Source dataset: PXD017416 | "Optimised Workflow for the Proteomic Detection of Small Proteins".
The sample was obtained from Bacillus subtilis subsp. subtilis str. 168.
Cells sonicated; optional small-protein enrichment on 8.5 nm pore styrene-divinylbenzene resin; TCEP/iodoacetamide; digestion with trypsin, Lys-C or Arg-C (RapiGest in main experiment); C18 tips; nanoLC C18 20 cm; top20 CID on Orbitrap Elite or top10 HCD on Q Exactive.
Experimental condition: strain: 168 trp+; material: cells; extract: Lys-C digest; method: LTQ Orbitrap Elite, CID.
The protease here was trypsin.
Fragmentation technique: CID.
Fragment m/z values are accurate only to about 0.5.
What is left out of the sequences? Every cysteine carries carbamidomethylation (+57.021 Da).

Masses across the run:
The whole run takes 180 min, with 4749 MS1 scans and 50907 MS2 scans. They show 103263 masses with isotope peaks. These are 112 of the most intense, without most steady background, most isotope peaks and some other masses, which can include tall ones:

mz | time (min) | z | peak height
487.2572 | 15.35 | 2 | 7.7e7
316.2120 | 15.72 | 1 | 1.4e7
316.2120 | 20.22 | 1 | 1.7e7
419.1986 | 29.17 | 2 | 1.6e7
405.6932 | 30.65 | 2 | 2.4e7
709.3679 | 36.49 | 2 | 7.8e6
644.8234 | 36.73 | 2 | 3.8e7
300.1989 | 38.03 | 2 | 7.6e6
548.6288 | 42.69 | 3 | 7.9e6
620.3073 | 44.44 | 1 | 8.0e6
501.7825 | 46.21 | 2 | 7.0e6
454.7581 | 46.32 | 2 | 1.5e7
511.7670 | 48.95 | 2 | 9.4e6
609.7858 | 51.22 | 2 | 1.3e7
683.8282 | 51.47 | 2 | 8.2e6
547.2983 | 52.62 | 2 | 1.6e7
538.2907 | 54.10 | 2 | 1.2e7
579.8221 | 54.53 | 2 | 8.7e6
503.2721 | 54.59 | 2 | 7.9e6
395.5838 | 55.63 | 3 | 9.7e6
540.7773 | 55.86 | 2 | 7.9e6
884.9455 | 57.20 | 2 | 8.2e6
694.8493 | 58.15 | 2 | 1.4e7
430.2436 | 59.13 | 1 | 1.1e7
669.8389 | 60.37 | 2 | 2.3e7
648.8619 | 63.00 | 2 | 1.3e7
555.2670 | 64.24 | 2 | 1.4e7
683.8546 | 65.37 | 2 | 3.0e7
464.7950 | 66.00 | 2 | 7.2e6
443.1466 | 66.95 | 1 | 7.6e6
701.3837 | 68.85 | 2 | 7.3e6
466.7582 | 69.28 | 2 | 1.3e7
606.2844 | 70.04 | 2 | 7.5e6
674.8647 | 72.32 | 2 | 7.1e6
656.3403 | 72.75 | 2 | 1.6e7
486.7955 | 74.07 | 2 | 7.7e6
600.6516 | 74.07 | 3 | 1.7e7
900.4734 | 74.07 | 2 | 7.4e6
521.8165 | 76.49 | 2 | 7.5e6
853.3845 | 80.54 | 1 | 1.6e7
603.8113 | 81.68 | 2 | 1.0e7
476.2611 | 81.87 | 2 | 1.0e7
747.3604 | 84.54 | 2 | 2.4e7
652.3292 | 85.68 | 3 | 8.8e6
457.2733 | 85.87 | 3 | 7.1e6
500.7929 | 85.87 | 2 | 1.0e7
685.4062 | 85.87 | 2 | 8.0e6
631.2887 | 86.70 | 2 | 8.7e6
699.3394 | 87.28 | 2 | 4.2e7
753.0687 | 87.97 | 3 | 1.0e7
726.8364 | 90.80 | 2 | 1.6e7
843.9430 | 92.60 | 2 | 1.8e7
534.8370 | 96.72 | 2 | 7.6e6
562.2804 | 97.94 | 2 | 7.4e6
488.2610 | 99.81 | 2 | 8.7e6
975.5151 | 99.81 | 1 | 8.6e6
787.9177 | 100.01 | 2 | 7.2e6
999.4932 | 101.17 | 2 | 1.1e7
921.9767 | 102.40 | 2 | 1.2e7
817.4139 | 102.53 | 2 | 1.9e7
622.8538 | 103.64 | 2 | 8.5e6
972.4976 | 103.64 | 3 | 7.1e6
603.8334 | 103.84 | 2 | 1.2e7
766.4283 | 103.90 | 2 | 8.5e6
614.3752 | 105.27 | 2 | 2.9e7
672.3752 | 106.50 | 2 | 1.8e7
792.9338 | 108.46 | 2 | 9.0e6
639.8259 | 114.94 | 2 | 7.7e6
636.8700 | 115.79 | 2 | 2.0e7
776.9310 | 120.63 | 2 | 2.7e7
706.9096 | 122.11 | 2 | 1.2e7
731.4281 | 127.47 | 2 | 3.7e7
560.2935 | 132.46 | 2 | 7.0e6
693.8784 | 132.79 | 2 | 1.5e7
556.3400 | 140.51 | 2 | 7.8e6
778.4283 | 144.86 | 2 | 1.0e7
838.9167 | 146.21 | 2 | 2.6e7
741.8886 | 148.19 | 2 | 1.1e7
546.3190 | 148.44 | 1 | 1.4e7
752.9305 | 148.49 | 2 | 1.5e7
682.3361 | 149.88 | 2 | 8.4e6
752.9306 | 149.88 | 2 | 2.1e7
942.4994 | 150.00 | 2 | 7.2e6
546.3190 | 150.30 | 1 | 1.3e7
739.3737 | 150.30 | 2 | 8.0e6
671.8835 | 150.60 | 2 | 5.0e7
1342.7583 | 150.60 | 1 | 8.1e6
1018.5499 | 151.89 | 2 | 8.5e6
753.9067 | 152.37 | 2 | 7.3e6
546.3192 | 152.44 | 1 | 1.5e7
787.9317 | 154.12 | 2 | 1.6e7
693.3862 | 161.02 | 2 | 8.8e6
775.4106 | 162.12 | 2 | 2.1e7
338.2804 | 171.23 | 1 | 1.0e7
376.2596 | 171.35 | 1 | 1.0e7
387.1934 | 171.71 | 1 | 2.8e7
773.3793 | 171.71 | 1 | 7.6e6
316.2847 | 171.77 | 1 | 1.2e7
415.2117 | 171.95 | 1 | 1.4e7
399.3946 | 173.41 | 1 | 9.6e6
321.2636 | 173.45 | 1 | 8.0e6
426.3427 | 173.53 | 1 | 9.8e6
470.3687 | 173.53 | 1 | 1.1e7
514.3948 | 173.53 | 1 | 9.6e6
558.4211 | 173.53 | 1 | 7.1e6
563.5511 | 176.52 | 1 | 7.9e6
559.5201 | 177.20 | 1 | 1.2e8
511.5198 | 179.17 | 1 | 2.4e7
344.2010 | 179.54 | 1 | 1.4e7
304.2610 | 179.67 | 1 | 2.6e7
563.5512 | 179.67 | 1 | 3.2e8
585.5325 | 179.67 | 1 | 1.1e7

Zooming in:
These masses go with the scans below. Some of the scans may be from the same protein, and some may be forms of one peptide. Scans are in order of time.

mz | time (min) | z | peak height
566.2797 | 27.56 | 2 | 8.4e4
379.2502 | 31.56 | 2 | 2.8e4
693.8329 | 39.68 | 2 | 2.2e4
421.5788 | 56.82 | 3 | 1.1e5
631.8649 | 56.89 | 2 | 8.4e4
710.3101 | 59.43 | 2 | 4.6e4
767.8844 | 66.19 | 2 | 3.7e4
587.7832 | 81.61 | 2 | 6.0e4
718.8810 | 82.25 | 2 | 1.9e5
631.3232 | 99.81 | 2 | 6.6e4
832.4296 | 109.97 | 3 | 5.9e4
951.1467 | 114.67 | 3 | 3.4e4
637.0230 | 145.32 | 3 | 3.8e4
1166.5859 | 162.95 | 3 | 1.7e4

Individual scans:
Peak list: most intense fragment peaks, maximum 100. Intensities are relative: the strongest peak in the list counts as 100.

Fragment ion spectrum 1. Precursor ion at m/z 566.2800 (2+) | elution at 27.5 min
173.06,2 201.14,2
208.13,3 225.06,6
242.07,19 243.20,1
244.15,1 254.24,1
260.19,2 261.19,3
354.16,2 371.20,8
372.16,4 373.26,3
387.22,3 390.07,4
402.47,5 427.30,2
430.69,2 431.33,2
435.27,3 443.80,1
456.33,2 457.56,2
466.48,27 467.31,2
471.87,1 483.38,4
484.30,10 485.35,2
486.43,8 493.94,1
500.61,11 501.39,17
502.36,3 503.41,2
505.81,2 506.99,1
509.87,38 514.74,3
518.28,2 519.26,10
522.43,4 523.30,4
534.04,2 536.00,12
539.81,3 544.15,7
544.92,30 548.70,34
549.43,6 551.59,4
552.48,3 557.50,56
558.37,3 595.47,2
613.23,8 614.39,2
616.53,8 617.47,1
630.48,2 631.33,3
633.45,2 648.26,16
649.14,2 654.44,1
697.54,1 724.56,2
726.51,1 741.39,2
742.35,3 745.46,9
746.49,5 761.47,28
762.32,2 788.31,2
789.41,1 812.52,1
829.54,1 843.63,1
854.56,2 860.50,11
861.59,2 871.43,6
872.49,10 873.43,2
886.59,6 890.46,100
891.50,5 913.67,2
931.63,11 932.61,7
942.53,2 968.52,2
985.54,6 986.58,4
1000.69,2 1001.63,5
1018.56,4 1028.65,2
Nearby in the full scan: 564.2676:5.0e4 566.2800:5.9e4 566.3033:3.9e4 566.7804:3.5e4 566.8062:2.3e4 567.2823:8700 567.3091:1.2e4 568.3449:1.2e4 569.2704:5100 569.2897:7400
Peak labels: 890.46 y7; 557.50 p-H2O++; 509.87 y8++; 761.47 y6; 242.07 b2; 648.26 y5; 519.26 y4; 872.49 y7-H2O; 484.30 b4; 371.20 b3; 985.54 b8; 871.43 b7; 225.06 b2-NH3; 891.50 y7 isotope; 986.58 b8 isotope; 1018.56 y8; 631.33 y5-NH3; 742.35 b6; 261.19 y2; 485.35 b4 isotope; 260.19 y4++; 456.33 a4; 354.16 b3-NH3; 762.32 y6 isotope; 649.14 y5 isotope
Possible peptides:
1) LQELEEENK (prob. 99%)
Source protein: Cell shape-determining protein MreC (mreC, Q01466)

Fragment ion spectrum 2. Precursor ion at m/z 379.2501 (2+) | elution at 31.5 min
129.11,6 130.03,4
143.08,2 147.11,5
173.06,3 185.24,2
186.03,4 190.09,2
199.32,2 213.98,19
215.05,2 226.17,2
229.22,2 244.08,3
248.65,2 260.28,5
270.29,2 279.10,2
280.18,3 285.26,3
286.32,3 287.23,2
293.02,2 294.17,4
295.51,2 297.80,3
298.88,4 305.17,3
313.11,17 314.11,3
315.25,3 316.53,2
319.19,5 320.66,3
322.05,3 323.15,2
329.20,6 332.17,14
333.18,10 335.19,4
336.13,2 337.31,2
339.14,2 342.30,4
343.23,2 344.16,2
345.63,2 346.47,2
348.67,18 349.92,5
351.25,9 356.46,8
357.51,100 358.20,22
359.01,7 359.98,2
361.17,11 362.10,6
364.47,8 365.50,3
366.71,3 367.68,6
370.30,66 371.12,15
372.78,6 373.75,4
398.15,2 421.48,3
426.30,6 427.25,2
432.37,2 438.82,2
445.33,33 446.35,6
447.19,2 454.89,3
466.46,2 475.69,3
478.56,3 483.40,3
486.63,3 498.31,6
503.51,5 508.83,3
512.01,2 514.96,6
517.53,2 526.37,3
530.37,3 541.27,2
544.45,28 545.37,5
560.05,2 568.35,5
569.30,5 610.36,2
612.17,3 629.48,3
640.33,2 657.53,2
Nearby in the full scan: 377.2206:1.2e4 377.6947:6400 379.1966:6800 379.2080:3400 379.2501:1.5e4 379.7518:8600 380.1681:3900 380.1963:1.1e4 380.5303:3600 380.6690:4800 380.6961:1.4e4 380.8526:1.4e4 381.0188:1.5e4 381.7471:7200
Peak labels: 370.30 p-H2O++; 445.33 y4; 544.45 y5; 213.98 b2; 313.11 b3; 332.17 y3; 446.35 y4 isotope; 426.30 b4; 147.11 y1; 545.37 y5 isotope; 427.25 b4 isotope; 657.53 y6
Possible peptides:
1) (+43.01)-GIVIGKK (prob. 90%)
Source protein: GTPase Era (era, P42182)

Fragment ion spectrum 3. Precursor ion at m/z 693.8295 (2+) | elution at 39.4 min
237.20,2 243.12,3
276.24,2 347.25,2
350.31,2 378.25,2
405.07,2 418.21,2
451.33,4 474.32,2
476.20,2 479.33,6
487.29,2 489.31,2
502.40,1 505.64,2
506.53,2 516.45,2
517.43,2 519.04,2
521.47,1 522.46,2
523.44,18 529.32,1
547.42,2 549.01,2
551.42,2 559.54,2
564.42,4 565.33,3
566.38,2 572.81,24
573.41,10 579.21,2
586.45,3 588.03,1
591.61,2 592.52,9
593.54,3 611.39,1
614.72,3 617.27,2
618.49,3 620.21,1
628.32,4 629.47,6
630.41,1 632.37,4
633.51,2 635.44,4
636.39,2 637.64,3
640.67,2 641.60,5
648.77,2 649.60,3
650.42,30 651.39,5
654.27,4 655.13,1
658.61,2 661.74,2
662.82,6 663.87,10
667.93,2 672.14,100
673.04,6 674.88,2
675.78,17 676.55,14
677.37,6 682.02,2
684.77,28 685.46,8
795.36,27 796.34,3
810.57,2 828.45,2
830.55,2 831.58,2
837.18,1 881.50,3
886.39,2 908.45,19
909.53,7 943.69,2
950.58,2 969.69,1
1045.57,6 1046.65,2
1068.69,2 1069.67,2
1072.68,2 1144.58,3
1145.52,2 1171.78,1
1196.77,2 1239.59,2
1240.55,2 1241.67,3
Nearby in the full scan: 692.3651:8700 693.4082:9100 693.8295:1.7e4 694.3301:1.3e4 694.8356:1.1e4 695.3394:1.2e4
Peak labels: 684.77 p-H2O++; 795.36 y6; 572.81 y9++; 908.45 y7; 523.44 y8++; 592.52 b5; 909.53 y7 isotope; 1045.57 y8; 479.33 b4; 635.44 y5; 451.33 a4; 881.50 b7; 593.54 b5 isotope; 243.12 b2; 1144.58 y9; 796.34 y6 isotope; 1046.65 y8 isotope; 636.39 y5 isotope; 1240.55 b10; 1145.52 y9 isotope
Possible peptides:
1) IEVHICEQCAK (prob. 99%)
Source protein: Protein-arginine kinase activator protein (mcsA, P37569)

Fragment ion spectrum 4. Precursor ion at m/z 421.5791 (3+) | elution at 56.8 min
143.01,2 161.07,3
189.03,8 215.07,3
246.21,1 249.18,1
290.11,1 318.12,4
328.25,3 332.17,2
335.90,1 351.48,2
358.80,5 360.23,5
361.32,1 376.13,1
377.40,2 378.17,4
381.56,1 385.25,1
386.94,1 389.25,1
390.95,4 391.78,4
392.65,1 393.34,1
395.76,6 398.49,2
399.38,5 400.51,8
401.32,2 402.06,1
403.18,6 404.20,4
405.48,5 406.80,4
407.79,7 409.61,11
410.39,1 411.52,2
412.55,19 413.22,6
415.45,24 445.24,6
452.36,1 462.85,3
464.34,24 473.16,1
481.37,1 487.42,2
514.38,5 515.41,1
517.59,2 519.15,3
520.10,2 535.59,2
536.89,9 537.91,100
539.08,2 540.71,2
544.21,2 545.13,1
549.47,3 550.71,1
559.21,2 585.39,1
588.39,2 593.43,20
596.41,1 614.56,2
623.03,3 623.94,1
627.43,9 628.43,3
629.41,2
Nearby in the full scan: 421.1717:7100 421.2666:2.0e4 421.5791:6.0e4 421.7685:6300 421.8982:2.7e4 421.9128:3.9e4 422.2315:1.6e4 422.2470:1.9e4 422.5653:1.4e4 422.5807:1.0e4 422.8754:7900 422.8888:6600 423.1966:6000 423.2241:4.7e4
Peak labels: 537.91 y9++; 464.34 y8++; 409.61 b7++; 189.03 b2; 407.79 y7++; 445.24 y4; 360.23 b6++; 318.12 b3-H2O; 161.07 a2; 588.39 y10++
Possible peptides:
1) STFLNRVIGQK (prob. 99%)
Source protein: GTPase Era (era, P42182)

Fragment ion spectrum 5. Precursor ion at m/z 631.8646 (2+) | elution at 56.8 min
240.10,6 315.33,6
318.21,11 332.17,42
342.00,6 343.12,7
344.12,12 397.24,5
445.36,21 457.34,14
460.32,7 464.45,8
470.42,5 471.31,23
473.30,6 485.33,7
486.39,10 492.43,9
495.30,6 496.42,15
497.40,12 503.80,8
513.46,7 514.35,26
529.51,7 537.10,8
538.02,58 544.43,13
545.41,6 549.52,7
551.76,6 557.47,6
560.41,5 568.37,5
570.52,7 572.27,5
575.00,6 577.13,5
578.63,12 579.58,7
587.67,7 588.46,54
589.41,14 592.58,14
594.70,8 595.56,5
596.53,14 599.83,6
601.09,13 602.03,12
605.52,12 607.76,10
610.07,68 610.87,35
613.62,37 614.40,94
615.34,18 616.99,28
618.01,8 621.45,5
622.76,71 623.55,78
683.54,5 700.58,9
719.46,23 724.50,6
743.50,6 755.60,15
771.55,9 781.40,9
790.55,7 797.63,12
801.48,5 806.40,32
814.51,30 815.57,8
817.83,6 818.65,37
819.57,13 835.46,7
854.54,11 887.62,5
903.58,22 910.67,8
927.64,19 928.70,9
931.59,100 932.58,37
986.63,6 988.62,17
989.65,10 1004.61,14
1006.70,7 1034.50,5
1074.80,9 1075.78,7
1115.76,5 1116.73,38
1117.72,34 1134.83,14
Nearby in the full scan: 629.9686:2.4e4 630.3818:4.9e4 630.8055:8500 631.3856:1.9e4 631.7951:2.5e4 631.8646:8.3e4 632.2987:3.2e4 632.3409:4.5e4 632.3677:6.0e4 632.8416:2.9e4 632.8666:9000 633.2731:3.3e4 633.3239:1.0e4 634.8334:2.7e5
Same neutral mass as scan 4, in a different charge state and at about the same time. Recurring here: scan 4's y4, y8++, y9++ and y10++.
Peak labels: 931.59 b8; 622.76 p-H2O++; 538.02 y9++; 588.46 y10++; 332.17 y3; 1116.73 b10; 932.58 b8 isotope; 818.65 b7; 1117.72 b10 isotope; 814.51 y7; 719.46 b6; 903.58 a8; 445.36 y4; 927.64 y8; 988.62 b9; 819.57 b7 isotope; 544.43 y5; 318.21 b3-H2O; 989.65 b9 isotope; 928.70 y8 isotope; 1074.80 y9; 700.58 y6; 815.57 y7 isotope; 464.45 y8++; 1075.78 y9 isotope; 790.55 a7; 683.54 y6-NH3; 801.48 b7-NH3
Possible peptides:
1) STFLNRVIGQK (prob. 99%)
Source protein: GTPase Era (era, P42182)

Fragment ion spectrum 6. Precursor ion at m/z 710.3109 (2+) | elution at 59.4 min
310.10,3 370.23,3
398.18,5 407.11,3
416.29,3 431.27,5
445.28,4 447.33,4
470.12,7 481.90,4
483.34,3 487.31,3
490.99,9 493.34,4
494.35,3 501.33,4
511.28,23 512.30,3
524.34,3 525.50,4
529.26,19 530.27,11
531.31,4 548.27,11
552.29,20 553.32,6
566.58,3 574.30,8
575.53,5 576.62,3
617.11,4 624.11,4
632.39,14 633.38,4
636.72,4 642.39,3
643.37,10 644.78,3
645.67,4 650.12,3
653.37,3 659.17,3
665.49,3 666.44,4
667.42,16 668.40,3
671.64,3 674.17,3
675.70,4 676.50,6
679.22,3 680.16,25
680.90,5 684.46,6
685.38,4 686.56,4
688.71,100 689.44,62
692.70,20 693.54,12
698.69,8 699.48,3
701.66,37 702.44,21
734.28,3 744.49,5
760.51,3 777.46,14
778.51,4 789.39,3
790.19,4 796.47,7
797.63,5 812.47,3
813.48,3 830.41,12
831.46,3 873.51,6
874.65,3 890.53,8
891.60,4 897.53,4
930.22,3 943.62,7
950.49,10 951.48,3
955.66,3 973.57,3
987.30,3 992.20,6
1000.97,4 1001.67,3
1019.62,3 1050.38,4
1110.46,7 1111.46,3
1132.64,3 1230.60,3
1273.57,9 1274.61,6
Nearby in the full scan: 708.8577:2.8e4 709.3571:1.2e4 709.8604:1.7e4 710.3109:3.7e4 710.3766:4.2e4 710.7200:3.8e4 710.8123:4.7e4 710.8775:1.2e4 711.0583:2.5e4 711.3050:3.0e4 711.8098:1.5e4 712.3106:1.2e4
Peak labels: 701.66 p-H2O++; 632.39 y10++; 950.49 b8; 1273.57 b10; 574.30 b5; 1110.46 b9; 470.12 y3; 1274.61 b10 isotope; 1050.38 y8; 951.48 b8 isotope; 1111.46 b9 isotope; 310.10 y2; 370.23 b3; 734.28 b6
Possible peptides:
1) (+43.01)-IGRFGCSECYK (prob. 30%)
Source protein: Protein-arginine kinase activator protein (mcsA, P37569), if the peptide is right

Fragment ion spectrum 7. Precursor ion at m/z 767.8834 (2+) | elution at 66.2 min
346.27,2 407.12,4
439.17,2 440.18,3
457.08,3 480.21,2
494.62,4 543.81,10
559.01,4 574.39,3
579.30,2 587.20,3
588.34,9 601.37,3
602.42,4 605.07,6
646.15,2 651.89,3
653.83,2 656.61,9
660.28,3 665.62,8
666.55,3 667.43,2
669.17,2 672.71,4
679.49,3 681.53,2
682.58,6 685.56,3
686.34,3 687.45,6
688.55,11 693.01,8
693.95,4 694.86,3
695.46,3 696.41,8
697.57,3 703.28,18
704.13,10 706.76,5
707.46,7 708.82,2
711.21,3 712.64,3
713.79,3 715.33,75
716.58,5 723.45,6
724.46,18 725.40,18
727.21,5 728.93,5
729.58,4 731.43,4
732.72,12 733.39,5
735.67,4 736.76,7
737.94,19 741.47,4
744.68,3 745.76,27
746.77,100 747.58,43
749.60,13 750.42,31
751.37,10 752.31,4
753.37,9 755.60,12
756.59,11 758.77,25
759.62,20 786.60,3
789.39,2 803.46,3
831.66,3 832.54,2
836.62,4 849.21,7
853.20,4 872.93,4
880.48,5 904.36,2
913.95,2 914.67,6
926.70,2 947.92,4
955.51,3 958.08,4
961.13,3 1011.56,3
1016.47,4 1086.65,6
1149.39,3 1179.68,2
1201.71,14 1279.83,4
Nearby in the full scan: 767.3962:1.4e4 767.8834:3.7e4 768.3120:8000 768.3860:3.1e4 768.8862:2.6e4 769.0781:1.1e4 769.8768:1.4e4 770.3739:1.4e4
Peak labels: nothing assigned
Possible peptides: unidentified

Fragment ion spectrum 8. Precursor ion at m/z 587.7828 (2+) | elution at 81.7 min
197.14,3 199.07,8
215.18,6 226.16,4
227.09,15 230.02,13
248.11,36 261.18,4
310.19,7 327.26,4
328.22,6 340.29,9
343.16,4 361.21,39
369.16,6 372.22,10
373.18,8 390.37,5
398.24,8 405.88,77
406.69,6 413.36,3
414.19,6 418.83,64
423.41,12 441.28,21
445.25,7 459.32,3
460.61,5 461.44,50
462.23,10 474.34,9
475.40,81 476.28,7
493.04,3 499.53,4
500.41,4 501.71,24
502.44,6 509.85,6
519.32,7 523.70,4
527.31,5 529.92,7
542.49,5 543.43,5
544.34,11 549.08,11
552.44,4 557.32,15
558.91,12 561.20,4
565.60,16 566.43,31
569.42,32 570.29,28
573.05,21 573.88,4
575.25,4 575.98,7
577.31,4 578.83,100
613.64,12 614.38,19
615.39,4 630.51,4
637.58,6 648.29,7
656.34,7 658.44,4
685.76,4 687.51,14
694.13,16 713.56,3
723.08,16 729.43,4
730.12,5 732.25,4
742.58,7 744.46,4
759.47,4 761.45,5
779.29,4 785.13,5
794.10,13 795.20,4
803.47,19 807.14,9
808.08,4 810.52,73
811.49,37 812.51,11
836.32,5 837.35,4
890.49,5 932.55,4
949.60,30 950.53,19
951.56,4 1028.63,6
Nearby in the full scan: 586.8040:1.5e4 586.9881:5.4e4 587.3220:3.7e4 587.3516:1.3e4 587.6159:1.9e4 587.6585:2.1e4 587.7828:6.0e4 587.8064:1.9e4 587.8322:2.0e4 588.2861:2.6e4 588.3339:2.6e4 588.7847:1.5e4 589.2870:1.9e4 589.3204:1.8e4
Peak labels: 578.83 p-H2O++; 372.22 y3-H2O or y6-H2O++; 519.32 y4; 648.29 y5; 656.34 b5; 414.19 b3; 390.37 y3; 890.49 y7; 761.45 y6; 527.31 b4; 261.18 y2
Possible peptides:
1) (+43.01)-LQELEEENK (prob. 40%)
Source protein: Cell shape-determining protein MreC (mreC, Q01466), if the peptide is right

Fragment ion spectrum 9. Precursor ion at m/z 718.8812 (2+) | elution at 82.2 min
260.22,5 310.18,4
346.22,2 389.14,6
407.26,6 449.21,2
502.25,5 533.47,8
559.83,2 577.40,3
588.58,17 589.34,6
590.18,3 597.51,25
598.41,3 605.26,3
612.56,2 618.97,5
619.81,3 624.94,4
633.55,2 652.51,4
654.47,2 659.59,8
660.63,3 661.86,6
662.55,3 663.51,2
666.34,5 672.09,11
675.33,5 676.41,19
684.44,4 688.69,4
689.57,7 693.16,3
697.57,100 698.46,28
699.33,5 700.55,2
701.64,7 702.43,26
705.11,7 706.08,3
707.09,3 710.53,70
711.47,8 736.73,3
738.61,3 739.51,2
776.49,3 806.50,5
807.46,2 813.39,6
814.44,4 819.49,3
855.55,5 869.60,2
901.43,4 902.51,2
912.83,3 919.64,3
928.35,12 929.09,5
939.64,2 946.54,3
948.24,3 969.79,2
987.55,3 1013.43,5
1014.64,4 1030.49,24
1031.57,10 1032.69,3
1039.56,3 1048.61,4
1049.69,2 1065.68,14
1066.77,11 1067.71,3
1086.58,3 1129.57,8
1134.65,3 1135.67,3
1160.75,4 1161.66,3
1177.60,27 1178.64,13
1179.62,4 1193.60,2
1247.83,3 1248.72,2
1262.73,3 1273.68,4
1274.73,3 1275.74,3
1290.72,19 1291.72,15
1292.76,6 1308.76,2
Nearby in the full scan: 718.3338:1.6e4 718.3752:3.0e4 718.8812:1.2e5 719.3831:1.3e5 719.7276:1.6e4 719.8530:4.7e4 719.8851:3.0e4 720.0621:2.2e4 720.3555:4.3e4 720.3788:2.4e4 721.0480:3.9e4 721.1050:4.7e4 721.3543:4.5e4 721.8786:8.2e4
Peak labels: 1177.60 b9; 597.51 y9++; 1030.49 b8; 1290.72 b10; 588.58 y9-H2O++; 1291.72 b10 isotope; 1065.68 y8; 1178.64 b9 isotope; 1066.77 y8 isotope; 1031.57 b8 isotope; 407.26 y3; 855.55 y6; 260.22 y2; 901.43 b7; 1273.68 b10-NH3; 1048.61 y8-NH3; 1262.73 a10; 1274.73 b10-NH3 isotope; 1049.69 y8-NH3 isotope; 1193.60 y9; 902.51 b7 isotope
Possible peptides:
1) (+43.01)-AEQPIRYEFIK (prob. 90%)
Source protein: Queuine tRNA-ribosyltransferase (tgt, O32053)

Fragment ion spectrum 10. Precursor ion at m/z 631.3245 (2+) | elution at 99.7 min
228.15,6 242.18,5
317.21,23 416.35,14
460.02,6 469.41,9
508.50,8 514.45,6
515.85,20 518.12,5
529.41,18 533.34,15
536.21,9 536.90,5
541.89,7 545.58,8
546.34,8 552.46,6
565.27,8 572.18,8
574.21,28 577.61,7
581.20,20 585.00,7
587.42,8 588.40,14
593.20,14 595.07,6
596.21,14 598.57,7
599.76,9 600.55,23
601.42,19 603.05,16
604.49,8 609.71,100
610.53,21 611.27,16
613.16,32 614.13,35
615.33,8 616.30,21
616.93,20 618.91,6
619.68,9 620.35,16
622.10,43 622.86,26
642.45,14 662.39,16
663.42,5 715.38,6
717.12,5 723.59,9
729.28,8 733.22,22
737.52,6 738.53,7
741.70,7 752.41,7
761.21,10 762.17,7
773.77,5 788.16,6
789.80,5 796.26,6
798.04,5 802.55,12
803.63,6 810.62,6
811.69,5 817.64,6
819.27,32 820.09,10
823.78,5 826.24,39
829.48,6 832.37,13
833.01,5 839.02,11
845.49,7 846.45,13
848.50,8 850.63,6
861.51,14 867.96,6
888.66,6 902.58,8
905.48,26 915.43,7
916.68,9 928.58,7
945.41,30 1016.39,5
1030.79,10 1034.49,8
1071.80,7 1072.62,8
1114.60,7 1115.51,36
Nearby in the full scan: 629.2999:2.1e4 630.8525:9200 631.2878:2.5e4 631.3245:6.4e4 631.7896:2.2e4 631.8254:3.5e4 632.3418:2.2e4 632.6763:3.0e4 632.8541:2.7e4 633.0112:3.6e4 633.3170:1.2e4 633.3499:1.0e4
Peak labels: 622.10 p-H2O++; 1115.51 b10; 945.41 b8; 317.21 y3; 733.22 b6; 515.85 y9++; 529.41 y5; 416.35 y4; 642.45 y6; 846.45 b7; 802.55 y7; 803.63 y7 isotope; 242.18 y2-H2O
Possible peptides:
1) (+43.01)-GMNNCILVGIK (prob. 90%)
Source protein: Bifunctional protein PyrR (pyrR, P39765)

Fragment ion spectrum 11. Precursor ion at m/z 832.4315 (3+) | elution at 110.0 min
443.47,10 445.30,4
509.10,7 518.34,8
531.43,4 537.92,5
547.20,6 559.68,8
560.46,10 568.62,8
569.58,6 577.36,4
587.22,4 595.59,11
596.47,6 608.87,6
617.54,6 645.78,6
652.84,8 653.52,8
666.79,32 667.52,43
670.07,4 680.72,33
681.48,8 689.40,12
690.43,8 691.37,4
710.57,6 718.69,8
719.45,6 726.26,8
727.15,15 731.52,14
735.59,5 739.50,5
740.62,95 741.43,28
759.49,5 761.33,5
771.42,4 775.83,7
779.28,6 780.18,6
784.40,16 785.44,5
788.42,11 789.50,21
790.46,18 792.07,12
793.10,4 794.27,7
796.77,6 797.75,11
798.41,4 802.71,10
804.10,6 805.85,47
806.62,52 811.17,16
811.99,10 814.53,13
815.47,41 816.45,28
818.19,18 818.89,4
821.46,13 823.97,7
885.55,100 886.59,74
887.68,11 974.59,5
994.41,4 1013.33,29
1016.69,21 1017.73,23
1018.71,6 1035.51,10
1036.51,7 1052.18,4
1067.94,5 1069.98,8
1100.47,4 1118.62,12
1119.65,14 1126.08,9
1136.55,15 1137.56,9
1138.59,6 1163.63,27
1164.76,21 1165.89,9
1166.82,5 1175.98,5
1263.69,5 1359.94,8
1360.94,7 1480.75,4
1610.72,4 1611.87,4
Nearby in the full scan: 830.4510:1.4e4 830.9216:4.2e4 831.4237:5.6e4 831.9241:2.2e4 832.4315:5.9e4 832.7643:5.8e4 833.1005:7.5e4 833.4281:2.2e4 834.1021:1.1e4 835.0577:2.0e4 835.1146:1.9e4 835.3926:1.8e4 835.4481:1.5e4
Peak labels: 885.55 y9; 740.62 b13++; 805.85 b14++; 680.72 y13++; 666.79 b12++; 1163.63 y11; 1016.69 y10; 1164.76 y11 isotope; 1136.55 b10; 689.40 y7; 1118.62 b10-H2O; 788.42 y8; 1035.51 b9; 443.47 y9++; 1137.56 b10 isotope; 1359.94 y13; 518.34 b9++; 1360.94 y13 isotope; 1036.51 b9 isotope; 617.54 b11++; 759.49 b7; 1611.87 b14 isotope; 531.43 y5; 1610.72 b14
Possible peptides:
1) (+43.01)-VHTPHGSFETPVFMPVGTLATVK (prob. 35%)
Source protein: Queuine tRNA-ribosyltransferase (tgt, O32053), if the peptide is right

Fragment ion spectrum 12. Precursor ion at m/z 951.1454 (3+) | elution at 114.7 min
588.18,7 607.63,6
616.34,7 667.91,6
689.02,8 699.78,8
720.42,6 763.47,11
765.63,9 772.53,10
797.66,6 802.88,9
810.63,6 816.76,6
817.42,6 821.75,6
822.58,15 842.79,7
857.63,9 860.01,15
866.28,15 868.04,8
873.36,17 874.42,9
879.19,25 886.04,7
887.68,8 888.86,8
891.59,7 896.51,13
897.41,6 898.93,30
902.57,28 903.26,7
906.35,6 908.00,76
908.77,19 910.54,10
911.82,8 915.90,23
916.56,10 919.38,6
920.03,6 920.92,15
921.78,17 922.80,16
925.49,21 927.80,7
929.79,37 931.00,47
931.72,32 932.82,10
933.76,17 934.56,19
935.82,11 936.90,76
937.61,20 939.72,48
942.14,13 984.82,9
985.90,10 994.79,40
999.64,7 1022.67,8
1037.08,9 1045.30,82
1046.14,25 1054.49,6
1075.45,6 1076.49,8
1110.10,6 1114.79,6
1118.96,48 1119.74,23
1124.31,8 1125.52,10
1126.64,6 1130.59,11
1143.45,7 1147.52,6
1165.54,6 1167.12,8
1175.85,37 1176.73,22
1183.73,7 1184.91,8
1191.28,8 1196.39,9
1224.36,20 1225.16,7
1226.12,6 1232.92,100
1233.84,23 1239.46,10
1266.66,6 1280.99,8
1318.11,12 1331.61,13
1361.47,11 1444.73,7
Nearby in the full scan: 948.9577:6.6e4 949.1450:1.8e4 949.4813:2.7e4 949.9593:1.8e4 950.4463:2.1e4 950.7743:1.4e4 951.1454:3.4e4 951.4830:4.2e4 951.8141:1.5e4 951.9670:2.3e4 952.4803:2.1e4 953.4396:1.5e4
Peak labels: 1232.92 y22++; 1045.30 y19++; 908.00 y25+++; 1118.96 y20++; 994.79 y18++; 1175.85 y21++; 915.90 y16++; 860.01 y23+++; 866.28 y15++; 1318.11 y24++; 763.47 b7; 1361.47 y25++; 1130.59 b21-H2O++; 616.34 b6
Possible peptides:
1) (+43.01)-SSGLNNFTSAVQLLSDTDRNNRVATK (prob. 60%)
Source protein: Cell shape-determining protein MreC (mreC, Q01466), if the peptide is right

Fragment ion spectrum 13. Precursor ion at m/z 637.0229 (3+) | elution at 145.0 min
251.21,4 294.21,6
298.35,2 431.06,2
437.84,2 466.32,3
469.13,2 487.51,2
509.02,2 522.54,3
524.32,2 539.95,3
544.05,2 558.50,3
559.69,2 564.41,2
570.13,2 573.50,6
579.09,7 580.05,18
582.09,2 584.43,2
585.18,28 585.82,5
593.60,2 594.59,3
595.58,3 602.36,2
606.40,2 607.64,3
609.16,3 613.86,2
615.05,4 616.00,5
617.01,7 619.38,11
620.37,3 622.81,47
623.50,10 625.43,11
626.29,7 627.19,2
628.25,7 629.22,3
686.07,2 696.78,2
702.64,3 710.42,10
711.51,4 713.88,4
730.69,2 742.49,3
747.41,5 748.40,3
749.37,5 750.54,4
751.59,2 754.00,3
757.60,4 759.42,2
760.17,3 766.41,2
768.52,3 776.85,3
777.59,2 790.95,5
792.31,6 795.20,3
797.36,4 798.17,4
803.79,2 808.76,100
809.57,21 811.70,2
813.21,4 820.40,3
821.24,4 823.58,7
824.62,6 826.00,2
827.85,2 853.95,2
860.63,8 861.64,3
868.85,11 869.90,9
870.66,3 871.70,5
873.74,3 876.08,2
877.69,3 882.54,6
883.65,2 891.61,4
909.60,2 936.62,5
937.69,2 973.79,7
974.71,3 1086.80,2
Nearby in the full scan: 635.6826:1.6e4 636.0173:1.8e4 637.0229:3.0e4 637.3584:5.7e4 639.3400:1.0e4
Peak labels: 808.76 y13++; 585.18 y14+++; 710.42 y5; 860.63 b7; 823.58 y6; 973.79 b8; 294.21 b2; 747.41 b6; 936.62 y7; 711.51 y5 isotope; 974.71 b8 isotope; 748.40 b6 isotope; 466.32 y3; 861.64 b7 isotope; 937.69 y7 isotope; 1086.80 b9
Possible peptides:
1) (+43.01)-IHPDQLLLLIDEYRK (prob. 85%)
Source protein: GTPase Era (era, P42182)

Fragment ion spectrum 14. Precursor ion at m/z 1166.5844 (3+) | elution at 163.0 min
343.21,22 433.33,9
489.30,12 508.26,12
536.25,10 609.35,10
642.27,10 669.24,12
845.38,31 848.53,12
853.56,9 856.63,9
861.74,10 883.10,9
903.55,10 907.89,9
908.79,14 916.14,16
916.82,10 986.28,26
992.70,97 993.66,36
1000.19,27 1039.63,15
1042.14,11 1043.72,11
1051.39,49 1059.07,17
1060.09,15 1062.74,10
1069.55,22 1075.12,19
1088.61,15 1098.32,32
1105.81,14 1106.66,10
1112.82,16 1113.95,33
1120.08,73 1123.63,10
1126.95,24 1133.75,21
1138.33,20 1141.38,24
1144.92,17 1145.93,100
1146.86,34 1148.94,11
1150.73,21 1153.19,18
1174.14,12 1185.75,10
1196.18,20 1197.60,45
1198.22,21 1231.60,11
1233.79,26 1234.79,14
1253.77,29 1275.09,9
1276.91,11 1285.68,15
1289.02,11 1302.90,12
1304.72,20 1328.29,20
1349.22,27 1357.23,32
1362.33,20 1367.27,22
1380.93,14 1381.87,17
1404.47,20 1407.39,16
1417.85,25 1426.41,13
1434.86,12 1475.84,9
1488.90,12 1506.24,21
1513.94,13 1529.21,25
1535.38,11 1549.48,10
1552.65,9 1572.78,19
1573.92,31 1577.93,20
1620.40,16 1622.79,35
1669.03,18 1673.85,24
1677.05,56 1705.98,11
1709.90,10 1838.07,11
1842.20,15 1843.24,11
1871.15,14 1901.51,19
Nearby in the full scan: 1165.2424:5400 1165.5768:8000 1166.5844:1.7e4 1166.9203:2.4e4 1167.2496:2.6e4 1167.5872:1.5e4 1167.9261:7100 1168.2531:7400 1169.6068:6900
Peak labels: 992.70 y8; 993.66 y8 isotope; 845.38 y7; 1253.77 b23++; 1233.79 y11; 986.28 b18++; 1417.85 b13-H2O; 1673.85 b15; 1572.78 b14; 1088.61 y9-NH3; 1105.81 y19++ or y9; 1380.93 y12; 1234.79 y11 isotope; 1434.86 y25++; 489.30 y4; 1062.74 y28+++
Possible peptides:
1) (+43.01)-VIGDTTGVFQNIFHTPAEFFAGIFENINDLK (prob. 35%)
Source protein: Cell shape-determining protein MreC (mreC, Q01466), if the peptide is right

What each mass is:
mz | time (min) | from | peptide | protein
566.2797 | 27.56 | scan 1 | LQELEEENK | mreC
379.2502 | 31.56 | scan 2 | (+43.01)-GIVIGKK | era
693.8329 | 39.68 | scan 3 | IEVHICEQCAK | mcsA
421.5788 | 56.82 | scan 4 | STFLNRVIGQK | era
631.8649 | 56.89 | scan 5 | STFLNRVIGQK | era
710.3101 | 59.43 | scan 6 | (+43.01)-IGRFGCSECYK (only a guess) | mcsA, if the peptide is right
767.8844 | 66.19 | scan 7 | unassigned | -
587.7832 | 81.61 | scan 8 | (+43.01)-LQELEEENK (only a guess) | mreC, if the peptide is right
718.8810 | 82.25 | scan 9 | (+43.01)-AEQPIRYEFIK | tgt
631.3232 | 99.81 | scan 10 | (+43.01)-GMNNCILVGIK | pyrR
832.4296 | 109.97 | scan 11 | (+43.01)-VHTPHGSFETPVFMPVGTLATVK (only a guess) | tgt, if the peptide is right
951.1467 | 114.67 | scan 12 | (+43.01)-SSGLNNFTSAVQLLSDTDRNNRVATK (uncertain) | mreC, if the peptide is right
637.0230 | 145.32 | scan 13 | (+43.01)-IHPDQLLLLIDEYRK | era
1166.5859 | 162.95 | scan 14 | (+43.01)-VIGDTTGVFQNIFHTPAEFFAGIFENINDLK (only a guess) | mreC, if the peptide is right

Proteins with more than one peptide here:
- Scans 2, 4, 5 and 13: 3 peptides of GTPase Era (era, P42182). These scans cover residues 22-32, 129-143 and 243-249 of its 301 residues.